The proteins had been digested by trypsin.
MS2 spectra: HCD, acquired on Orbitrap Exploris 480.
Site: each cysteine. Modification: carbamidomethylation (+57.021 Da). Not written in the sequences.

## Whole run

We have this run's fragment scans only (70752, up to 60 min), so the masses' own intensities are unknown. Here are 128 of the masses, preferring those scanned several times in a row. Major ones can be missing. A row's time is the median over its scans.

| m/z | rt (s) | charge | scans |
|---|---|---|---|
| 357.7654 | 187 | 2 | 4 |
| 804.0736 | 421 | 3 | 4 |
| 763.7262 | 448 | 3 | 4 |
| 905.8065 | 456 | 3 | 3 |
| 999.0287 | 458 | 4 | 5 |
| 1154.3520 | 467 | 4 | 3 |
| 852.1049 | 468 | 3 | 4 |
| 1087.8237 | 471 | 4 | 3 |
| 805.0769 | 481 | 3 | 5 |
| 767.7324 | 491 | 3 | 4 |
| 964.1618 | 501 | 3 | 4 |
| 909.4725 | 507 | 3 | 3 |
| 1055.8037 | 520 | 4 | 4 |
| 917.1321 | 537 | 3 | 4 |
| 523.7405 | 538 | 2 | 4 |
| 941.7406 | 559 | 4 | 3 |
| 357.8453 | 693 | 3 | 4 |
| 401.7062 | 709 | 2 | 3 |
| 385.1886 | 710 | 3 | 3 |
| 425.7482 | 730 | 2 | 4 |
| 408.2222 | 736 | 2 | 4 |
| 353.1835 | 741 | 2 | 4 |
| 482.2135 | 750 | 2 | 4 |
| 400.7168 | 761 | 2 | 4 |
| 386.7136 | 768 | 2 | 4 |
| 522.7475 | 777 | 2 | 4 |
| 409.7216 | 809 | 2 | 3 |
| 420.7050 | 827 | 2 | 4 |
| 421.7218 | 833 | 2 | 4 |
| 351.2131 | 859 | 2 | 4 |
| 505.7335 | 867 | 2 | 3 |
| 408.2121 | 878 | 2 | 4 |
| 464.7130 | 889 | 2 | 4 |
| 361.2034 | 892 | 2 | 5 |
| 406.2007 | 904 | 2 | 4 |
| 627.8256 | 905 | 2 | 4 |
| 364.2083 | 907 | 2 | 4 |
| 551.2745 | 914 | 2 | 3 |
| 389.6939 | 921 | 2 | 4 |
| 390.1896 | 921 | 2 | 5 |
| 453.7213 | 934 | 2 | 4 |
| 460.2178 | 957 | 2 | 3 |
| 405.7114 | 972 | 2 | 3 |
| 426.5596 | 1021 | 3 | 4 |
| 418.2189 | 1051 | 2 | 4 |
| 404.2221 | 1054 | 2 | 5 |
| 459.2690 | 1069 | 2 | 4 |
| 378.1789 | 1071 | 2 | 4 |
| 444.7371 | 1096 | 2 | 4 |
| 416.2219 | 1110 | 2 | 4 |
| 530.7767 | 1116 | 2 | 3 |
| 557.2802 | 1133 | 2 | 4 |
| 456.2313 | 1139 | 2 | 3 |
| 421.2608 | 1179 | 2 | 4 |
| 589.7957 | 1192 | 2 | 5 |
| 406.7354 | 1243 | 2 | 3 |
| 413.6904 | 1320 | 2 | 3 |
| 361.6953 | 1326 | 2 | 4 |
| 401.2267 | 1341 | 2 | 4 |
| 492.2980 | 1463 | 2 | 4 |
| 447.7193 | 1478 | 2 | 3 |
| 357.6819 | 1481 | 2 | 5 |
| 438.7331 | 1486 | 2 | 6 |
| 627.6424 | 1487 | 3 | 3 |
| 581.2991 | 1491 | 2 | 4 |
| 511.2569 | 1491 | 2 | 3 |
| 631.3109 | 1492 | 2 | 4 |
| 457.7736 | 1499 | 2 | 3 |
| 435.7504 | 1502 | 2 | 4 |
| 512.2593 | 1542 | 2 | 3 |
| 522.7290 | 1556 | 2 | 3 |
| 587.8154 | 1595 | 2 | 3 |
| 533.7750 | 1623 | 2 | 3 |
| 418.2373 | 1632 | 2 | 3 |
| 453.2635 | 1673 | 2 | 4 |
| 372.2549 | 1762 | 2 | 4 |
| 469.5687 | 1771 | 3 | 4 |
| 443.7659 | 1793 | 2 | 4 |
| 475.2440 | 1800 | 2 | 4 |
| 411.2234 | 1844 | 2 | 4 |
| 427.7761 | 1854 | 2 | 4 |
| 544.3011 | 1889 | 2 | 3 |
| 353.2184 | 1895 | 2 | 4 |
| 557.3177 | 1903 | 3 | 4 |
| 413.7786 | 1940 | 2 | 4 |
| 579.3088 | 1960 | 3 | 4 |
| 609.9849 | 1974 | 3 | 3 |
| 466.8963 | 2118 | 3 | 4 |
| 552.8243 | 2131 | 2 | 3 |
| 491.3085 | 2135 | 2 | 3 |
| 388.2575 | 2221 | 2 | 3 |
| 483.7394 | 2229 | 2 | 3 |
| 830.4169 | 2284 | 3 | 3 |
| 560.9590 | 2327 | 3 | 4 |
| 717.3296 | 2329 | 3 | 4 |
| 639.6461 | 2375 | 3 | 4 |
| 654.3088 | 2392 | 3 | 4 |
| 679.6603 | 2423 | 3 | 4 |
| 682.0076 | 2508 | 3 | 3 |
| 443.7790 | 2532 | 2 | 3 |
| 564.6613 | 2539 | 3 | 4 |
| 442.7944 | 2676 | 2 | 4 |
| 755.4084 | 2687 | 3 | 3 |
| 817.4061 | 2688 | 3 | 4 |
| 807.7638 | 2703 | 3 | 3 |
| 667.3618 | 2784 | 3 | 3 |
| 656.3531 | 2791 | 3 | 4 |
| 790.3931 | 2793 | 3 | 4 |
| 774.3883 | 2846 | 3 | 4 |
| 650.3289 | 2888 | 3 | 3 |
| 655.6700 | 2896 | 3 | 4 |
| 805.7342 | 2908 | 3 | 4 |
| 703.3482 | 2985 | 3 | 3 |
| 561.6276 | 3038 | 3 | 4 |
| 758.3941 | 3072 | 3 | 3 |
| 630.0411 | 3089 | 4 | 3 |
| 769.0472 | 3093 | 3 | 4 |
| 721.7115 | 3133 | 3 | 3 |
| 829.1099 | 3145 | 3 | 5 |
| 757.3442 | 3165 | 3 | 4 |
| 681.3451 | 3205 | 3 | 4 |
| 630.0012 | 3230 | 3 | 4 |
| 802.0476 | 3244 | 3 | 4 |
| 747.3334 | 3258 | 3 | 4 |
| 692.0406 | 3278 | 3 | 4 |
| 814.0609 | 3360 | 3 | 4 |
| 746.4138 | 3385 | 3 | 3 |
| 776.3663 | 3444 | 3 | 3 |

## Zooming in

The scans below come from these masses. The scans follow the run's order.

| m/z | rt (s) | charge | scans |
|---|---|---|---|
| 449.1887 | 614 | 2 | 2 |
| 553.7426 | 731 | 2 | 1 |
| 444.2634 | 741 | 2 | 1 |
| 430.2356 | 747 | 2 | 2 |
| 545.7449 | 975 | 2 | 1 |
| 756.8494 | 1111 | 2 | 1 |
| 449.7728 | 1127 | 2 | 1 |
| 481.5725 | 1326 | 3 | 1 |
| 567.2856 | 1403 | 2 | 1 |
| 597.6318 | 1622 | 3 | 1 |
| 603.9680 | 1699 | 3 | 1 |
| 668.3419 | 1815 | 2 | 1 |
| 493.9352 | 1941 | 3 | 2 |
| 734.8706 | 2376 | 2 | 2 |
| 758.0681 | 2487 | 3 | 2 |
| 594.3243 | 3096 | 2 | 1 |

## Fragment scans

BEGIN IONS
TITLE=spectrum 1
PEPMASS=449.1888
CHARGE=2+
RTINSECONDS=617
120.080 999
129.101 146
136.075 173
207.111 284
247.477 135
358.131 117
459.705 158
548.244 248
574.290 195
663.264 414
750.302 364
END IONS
Sequence: FSDNGDSR - 0.90
Matched peaks:
y5: 548.244
y6: 663.264
y7: 750.302
a2: 207.111
F immonium: 120.080

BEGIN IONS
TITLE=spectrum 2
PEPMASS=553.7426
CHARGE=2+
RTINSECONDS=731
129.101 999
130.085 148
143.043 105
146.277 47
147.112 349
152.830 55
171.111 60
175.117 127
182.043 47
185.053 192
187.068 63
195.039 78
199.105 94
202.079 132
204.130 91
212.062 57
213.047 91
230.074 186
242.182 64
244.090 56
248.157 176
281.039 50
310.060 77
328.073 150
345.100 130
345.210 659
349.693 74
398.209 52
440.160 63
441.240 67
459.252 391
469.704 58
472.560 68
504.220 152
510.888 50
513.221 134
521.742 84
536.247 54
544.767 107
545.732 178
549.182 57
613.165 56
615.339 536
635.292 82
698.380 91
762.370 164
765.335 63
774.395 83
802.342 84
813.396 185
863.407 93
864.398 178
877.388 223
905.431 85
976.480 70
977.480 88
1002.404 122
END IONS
Sequence: DNDM[+15.9949]GVNPTK - 0.99
Matched peaks:
y1: 147.112
y2: 248.157
y3: 345.210
y4: 459.252
y6: 615.339
y7: 762.370
y8: 877.388
b2: 230.074
b3: 345.100
y1-H2O: 129.101
y1-NH3: 130.085
y4-H2O: 441.240
y8-CH4SO: 813.396
b2-H2O: 212.062
b2-NH3: 213.047
b3-NH3: 328.073
a2: 202.079
parent-CH4SO^2: 521.742

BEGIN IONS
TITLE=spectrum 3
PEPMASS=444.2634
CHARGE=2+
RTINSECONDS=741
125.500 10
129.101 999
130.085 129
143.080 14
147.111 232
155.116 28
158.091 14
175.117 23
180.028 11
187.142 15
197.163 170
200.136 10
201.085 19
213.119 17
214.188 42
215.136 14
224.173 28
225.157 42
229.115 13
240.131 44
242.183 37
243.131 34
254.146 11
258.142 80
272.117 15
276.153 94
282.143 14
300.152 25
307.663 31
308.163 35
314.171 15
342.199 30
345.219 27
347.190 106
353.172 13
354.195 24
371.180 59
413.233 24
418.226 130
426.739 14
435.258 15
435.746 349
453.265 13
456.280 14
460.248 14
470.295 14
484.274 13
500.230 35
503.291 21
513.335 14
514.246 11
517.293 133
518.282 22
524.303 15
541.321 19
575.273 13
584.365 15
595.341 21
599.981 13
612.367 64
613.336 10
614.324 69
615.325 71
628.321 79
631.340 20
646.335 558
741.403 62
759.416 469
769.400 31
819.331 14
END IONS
Sequence: KIEVAAEK - 0.99
Matched peaks:
y1: 147.111
y2: 276.153
y3: 347.190
y4: 418.226
y5: 517.293
y6: 646.335
y7: 759.416
b2: 242.183
b4: 470.295
b6: 612.367
b7: 741.403
y1-H2O: 129.101
y1-NH3: 130.085
y2-H2O: 258.142
y6-H2O: 628.321
b2-H2O: 224.173
b2-NH3: 225.157
b3-NH3: 354.195
b4-NH3: 453.265
b5-NH3: 524.303
b6-NH3: 595.341
a2: 214.188
parent-H2O^2: 435.258
parent-NH3^2: 435.746
int(AA): 143.080
int(AE): 201.085
int(IE-CO): 215.136
int(EV): 229.115
int(IE): 243.131
int(EVA-H2O): 282.143
int(EVA): 300.152
int(IEV): 342.199
int(IEVA): 413.233

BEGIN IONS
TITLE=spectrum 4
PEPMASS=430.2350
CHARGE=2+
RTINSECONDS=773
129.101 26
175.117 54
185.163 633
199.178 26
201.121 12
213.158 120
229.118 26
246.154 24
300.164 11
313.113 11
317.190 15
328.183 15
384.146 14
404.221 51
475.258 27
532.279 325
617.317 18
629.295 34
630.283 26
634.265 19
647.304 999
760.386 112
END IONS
Sequence: VIDGASAAR - 0.99
Matched peaks:
y1: 175.117
y2: 246.154
y3: 317.190
y4: 404.221
y5: 475.258
y6: 532.279
y7: 647.304
y8: 760.386
b2: 213.158
b3: 328.183
y3-NH3: 300.164
y7-H2O: 629.295
y7-NH3: 630.283
a2: 185.163
int(ID-CO): 201.121
int(ID): 229.118

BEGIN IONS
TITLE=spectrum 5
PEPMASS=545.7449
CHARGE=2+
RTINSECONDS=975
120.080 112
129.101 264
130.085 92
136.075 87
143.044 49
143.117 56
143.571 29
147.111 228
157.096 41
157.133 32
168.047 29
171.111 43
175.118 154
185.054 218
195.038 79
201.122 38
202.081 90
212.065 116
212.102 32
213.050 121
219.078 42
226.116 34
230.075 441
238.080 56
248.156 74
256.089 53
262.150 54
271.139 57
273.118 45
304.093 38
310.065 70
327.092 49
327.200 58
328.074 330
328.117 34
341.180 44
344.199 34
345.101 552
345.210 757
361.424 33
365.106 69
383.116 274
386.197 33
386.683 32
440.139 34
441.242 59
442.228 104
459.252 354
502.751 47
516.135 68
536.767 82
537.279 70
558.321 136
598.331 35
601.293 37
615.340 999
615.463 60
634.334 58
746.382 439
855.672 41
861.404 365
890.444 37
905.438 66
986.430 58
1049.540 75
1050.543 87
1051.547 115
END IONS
Compared with scan 2, the neutral mass is about 16.00 Da lighter. The peaks in common include scan 2's b2, b3, y1, y2, y3, y4 and y6. Moved by the same mass: scan 2's y7 to 746.382, y8 to 861.404.
Sequence: DNDMGVNPTK - 0.99
Matched peaks:
y1: 147.111
y2: 248.156
y3: 345.210
y4: 459.252
y5: 558.321
y6: 615.340
y7: 746.382
y8: 861.404
b2: 230.075
b3: 345.101
y1-H2O: 129.101
y1-NH3: 130.085
y3-H2O: 327.200
y4-H2O: 441.242
y4-NH3: 442.228
b2-H2O: 212.065
b2-NH3: 213.050
b3-H2O: 327.092
b3-NH3: 328.074
b5-NH3: 516.135
a2: 202.081
int(GV): 157.096
int(NP): 212.102
int(GVN): 271.139
int(DMG): 304.093

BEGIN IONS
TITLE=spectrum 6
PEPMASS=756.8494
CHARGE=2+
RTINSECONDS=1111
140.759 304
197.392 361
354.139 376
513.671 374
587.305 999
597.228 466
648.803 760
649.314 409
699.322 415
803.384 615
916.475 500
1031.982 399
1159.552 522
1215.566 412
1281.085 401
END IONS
Sequence: DTHDQLSEPSEVR - 0.90
Matched peaks:
y5: 587.305
y7: 803.384
y8: 916.475
y10: 1159.552
y11^2: 648.803
b3: 354.139
b5: 597.228
y6-NH3: 699.322

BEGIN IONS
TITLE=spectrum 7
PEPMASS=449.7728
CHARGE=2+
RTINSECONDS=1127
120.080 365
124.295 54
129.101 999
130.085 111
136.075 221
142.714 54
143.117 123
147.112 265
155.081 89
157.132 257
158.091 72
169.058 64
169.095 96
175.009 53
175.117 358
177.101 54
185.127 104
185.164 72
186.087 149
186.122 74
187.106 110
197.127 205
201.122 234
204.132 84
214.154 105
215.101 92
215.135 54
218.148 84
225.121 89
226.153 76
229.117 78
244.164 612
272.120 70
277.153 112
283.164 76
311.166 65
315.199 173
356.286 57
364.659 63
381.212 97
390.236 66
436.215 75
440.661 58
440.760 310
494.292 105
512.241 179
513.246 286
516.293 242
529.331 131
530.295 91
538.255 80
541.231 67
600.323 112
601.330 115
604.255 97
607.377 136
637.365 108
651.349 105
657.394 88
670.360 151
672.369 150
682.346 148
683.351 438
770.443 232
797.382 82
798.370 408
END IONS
Sequence: KYIIYAK - 0.95
Matched peaks:
y1: 147.112
y2: 218.148
y3: 381.212
y4: 494.292
y5: 607.377
y6: 770.443
y1-H2O: 129.101
y1-NH3: 130.085
y2-NH3: 201.122
parent-H2O^2: 440.760
Y immonium: 136.075

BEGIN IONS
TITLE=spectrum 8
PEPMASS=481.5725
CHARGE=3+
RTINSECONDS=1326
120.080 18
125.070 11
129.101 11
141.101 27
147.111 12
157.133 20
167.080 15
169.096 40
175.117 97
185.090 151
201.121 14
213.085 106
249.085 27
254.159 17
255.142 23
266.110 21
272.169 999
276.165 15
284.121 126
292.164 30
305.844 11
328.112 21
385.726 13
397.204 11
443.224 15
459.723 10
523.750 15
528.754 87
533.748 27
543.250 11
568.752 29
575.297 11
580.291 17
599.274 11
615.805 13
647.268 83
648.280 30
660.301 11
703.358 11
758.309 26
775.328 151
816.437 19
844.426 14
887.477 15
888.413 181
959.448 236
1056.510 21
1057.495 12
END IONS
Sequence: DPALQYRPDDPR - 0.99
Matched peaks:
y1: 175.117
y2: 272.169
y5: 599.274
y7^2: 459.723
y8^2: 523.750
y9^2: 580.291
y10^2: 615.805
y11^3: 443.224
b2: 213.085
b3: 284.121
b4: 397.204
b7: 844.426
b9: 1056.510
b9^2: 528.754
y2-H2O: 254.159
y2-NH3: 255.142
b3-H2O: 266.110
a2: 185.090
int(PA-CO): 141.101
int(PA): 169.096
int(PDD): 328.112

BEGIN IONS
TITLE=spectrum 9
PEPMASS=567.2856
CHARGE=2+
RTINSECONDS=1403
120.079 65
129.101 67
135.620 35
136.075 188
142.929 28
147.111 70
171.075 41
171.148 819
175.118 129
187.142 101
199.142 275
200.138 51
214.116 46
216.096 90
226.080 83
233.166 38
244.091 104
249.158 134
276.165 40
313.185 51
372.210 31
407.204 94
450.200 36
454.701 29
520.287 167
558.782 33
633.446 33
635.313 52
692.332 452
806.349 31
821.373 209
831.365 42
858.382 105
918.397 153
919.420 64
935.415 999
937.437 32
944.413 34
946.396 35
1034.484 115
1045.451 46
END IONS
Sequence: VVNEGDIMTR - 0.99
Matched peaks:
y1: 175.118
y2: 276.165
y3: 407.204
y4: 520.287
y5: 635.313
y6: 692.332
y7: 821.373
y8: 935.415
y9: 1034.484
b2: 199.142
b3: 313.185
y8-NH3: 918.397
a2: 171.148
int(VN): 214.116
int(NE-CO): 216.096
int(NE-H2O): 226.080
int(NE): 244.091

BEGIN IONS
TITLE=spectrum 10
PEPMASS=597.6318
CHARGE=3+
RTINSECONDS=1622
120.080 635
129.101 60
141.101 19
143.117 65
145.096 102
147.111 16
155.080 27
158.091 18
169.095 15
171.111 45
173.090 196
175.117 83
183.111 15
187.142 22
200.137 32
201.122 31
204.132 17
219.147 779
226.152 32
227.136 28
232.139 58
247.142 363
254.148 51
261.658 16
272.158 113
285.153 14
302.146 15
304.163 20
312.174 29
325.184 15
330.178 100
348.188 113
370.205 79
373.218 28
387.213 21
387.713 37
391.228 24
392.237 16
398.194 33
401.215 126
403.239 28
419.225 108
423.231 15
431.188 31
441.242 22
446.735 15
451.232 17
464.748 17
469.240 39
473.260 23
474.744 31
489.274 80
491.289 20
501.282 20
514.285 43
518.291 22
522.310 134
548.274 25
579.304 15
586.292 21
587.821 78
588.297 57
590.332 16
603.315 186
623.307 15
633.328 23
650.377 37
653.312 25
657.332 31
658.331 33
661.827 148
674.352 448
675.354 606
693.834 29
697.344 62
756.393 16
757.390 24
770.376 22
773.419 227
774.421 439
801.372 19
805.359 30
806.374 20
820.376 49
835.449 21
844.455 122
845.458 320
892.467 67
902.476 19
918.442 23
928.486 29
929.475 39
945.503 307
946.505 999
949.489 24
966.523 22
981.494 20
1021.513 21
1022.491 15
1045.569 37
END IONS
Sequence: SGGT[-18.0106]IAPGFEGGQQPLHR - 0.25; or S[-18.0106]GGTIAPGFEGGQQPLHR - 0.15
Matched peaks (first sequence):
y1: 175.117
y2: 312.174
y4: 522.310
y4^2: 261.658
y5: 650.377
y7: 835.449
y8: 892.467
y8^2: 446.735
y9: 1021.513
y12^2: 661.827
y13^2: 697.344
b5: 398.194
b6: 469.240
b8: 623.307
b9: 770.376
y1-NH3: 158.091
y12-NH3^2: 653.312
b6-H2O: 451.232
b7-H2O: 548.274
a5: 370.205
a6: 441.242
F immonium: 120.080

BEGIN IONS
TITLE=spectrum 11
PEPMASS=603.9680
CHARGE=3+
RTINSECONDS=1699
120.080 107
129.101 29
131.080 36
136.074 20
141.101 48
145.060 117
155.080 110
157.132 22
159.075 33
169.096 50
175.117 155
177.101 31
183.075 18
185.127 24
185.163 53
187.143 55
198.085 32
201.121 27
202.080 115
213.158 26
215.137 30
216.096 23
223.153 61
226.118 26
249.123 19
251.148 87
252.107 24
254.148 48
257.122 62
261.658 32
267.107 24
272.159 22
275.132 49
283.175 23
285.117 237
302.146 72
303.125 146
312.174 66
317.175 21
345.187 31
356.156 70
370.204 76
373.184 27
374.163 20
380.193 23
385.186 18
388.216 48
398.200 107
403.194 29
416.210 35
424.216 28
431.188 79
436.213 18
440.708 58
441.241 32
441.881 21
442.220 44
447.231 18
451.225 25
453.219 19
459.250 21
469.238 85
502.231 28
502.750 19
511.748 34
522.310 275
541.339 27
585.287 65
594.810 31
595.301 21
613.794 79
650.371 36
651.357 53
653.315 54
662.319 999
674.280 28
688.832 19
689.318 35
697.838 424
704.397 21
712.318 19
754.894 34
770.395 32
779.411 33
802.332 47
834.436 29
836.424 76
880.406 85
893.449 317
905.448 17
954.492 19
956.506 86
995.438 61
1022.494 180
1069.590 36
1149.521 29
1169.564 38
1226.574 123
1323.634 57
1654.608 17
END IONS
Sequence: SGGTIAPGFEGGQQ[+0.9840]PLHR - 0.65; or SGGTIAPGFEGGQ[+0.9840]QPLHR - 0.35
Matched peaks (first sequence):
y1: 175.117
y2: 312.174
y4: 522.310
y4^2: 261.658
y5: 651.357
y6: 779.411
y7: 836.424
y8: 893.449
y8^2: 447.231
y9: 1022.494
y9^2: 511.748
y10: 1169.564
y10^2: 585.287
y11: 1226.574
y11^2: 613.794
y12: 1323.634
y12^2: 662.319
y13^2: 697.838
b2: 145.060
b3: 202.080
b4: 303.125
b5: 416.210
y9-H2O^2: 502.750
y12-H2O^2: 653.315
y13-H2O^2: 688.832
y13-NH3^2: 689.318
b4-H2O: 285.117
b5-H2O: 398.200
b6-H2O: 469.238
a4: 275.132
a5: 388.216
int(GT-CO): 131.080
int(AP-CO): 141.101
int(PG): 155.080
int(IA-CO): 157.132
int(GT): 159.075
int(AP): 169.096
int(IA): 185.127
int(TI-CO): 187.143
int(GGT-H2O): 198.085
int(TI): 215.137
int(GGT): 216.096
int(LH-CO): 223.153
int(APG): 226.118
int(LH): 251.148
int(GTI-H2O): 254.148
int(GTI): 272.159
int(PGF): 302.146
int(APGF): 373.184
int(PGFE): 431.188
F immonium: 120.080

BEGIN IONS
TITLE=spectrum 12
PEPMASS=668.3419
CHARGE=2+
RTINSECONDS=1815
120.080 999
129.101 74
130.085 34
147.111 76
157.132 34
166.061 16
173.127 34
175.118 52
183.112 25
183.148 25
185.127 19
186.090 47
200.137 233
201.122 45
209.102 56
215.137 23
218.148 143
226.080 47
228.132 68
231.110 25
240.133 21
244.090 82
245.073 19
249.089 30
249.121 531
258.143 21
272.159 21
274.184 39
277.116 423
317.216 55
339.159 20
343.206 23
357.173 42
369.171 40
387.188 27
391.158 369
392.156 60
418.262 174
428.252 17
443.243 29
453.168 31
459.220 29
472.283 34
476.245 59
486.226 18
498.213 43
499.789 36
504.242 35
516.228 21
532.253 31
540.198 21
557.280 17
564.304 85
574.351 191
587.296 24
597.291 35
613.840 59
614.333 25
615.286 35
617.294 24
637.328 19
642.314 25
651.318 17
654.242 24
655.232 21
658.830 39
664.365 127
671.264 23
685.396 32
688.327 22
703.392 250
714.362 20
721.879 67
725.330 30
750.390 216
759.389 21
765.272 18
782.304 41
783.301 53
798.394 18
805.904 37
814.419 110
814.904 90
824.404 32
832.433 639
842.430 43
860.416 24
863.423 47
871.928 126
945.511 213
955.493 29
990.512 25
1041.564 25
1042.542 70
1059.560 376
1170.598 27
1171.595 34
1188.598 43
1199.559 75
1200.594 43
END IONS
Sequence: FENIEEGVTVAK - 0.99
Matched peaks:
y1: 147.111
y2: 218.148
y3: 317.216
y4: 418.262
y6: 574.351
y7: 703.392
y8: 832.433
y9: 945.511
y10: 1059.560
y11: 1188.598
b2: 277.116
b3: 391.158
b4: 504.242
y1-H2O: 129.101
y1-NH3: 130.085
y2-H2O: 200.137
y2-NH3: 201.122
y8-H2O: 814.419
y11-H2O: 1170.598
b4-H2O: 486.226
a2: 249.121
a4: 476.245
int(EN-H2O): 226.080
int(NI): 228.132
int(GVT-H2O): 240.133
int(EN): 244.090
int(GVT): 258.143
int(TVA): 272.159
int(ENI): 357.173
F immonium: 120.080
y11-H2O 13C: 1171.595

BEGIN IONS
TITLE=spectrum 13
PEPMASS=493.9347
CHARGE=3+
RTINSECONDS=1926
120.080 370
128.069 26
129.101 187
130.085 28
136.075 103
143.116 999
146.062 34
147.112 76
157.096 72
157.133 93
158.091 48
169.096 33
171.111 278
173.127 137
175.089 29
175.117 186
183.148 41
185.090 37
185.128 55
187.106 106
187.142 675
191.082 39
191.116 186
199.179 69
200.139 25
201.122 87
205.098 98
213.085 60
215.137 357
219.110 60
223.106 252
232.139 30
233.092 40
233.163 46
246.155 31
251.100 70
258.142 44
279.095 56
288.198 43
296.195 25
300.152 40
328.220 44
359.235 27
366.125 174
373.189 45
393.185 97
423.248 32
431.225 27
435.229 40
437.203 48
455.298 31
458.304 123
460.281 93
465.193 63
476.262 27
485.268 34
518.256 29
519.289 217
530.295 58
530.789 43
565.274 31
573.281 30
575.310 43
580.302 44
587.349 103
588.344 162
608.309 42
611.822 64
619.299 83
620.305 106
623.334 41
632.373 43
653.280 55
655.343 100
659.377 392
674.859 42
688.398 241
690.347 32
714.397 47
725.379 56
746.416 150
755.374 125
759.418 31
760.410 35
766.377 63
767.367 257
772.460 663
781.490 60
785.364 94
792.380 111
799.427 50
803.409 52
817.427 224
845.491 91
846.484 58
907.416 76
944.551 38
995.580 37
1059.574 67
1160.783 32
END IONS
Sequence: GLSYDVVNLPM[+15.9949]KK - 0.99
Matched peaks:
y1: 147.112
y4: 519.289
y5: 632.373
y6: 746.416
y7: 845.491
y7^2: 423.248
y8: 944.551
y9: 1059.574
y9^2: 530.295
y10^2: 611.822
y11^2: 655.343
b2: 171.111
b3: 258.142
y1-H2O: 129.101
y1-NH3: 130.085
y7-CH4SO: 781.490
y9-CH4SO: 995.580
a2: 143.116
int(SYD): 366.125
int(PM[+15.9949]K): 373.189
int(SYDV): 465.193
Y immonium: 136.075

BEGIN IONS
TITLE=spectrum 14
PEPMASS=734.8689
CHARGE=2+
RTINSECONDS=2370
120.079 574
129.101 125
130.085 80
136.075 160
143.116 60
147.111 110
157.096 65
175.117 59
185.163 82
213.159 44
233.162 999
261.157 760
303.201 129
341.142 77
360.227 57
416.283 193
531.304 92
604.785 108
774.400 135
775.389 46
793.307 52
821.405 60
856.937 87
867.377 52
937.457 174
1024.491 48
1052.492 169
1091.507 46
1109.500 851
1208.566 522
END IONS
Sequence: FLVGDYNEDIGVK - 0.99
Matched peaks:
y1: 147.111
y3: 303.201
y4: 416.283
y5: 531.304
y7: 774.400
y8: 937.457
y9: 1052.492
y10: 1109.500
y11: 1208.566
y11^2: 604.785
b2: 261.157
b3: 360.227
y1-H2O: 129.101
y1-NH3: 130.085
y10-H2O: 1091.507
a2: 233.162
int(VG): 157.096
int(LV-CO): 185.163
int(LV): 213.159
F immonium: 120.079
Y immonium: 136.075

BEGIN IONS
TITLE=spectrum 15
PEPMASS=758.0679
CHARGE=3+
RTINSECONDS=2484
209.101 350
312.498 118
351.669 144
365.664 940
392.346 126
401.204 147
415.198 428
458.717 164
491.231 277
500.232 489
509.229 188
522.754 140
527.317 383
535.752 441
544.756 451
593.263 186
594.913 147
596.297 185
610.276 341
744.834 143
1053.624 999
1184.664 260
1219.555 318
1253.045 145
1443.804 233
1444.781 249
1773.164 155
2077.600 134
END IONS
Sequence: HATEPGHVSTAMPGNIVDVLVK - 0.90
Matched peaks:
y10: 1053.624
y10^2: 527.317
y11: 1184.664
b2: 209.101
b6: 593.263
b7^2: 365.664
b8^2: 415.198
b9^2: 458.717
b11^2: 544.756
b12: 1219.555
b12^2: 610.276
b10-H2O^2: 500.232
b11-H2O^2: 535.752
int(PGNIVD): 596.297

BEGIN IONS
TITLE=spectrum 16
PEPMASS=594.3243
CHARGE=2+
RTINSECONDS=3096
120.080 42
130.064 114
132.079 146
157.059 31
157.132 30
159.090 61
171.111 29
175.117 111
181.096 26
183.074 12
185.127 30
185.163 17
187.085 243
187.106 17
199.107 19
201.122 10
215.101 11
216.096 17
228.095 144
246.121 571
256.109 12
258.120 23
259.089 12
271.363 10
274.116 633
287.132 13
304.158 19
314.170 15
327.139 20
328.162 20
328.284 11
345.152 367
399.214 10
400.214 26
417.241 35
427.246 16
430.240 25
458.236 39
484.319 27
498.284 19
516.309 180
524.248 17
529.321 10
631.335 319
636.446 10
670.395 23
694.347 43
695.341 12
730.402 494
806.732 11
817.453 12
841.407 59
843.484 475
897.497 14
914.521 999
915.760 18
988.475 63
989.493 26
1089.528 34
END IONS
Sequence: SWALVDVLER - 0.99
Matched peaks:
y1: 175.117
y2: 304.158
y3: 417.241
y4: 516.309
y5: 631.335
y6: 730.402
y7: 843.484
y8: 914.521
b2: 274.116
b3: 345.152
b4: 458.236
y2-NH3: 287.132
y3-NH3: 400.214
y8-NH3: 897.497
b3-H2O: 327.139
a2: 246.121
a4: 430.240
int(AL-CO): 157.132
int(AL): 185.127
int(VD-CO): 187.106
int(VD): 215.101
int(WA): 258.120
int(VDV): 314.170
W immonium: 159.090

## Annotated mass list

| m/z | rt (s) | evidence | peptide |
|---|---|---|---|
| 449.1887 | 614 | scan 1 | FSDNGDSR |
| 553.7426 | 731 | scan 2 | DNDM[+15.9949]GVNPTK |
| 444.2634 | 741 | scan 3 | KIEVAAEK |
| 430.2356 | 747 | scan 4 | VIDGASAAR |
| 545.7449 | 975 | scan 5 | DNDMGVNPTK |
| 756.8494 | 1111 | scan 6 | DTHDQLSEPSEVR |
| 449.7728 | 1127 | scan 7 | KYIIYAK |
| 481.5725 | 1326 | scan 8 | DPALQYRPDDPR |
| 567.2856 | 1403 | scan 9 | VVNEGDIMTR |
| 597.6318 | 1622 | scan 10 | SGGT[-18.0106]IAPGFEGGQQPLHR (only a guess) |
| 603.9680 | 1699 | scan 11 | SGGTIAPGFEGGQQ[+0.9840]PLHR (site uncertain) |
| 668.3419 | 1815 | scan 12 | FENIEEGVTVAK |
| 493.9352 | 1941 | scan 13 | GLSYDVVNLPM[+15.9949]KK |
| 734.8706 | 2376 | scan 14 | FLVGDYNEDIGVK |
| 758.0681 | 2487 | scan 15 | HATEPGHVSTAMPGNIVDVLVK |
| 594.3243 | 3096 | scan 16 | SWALVDVLER |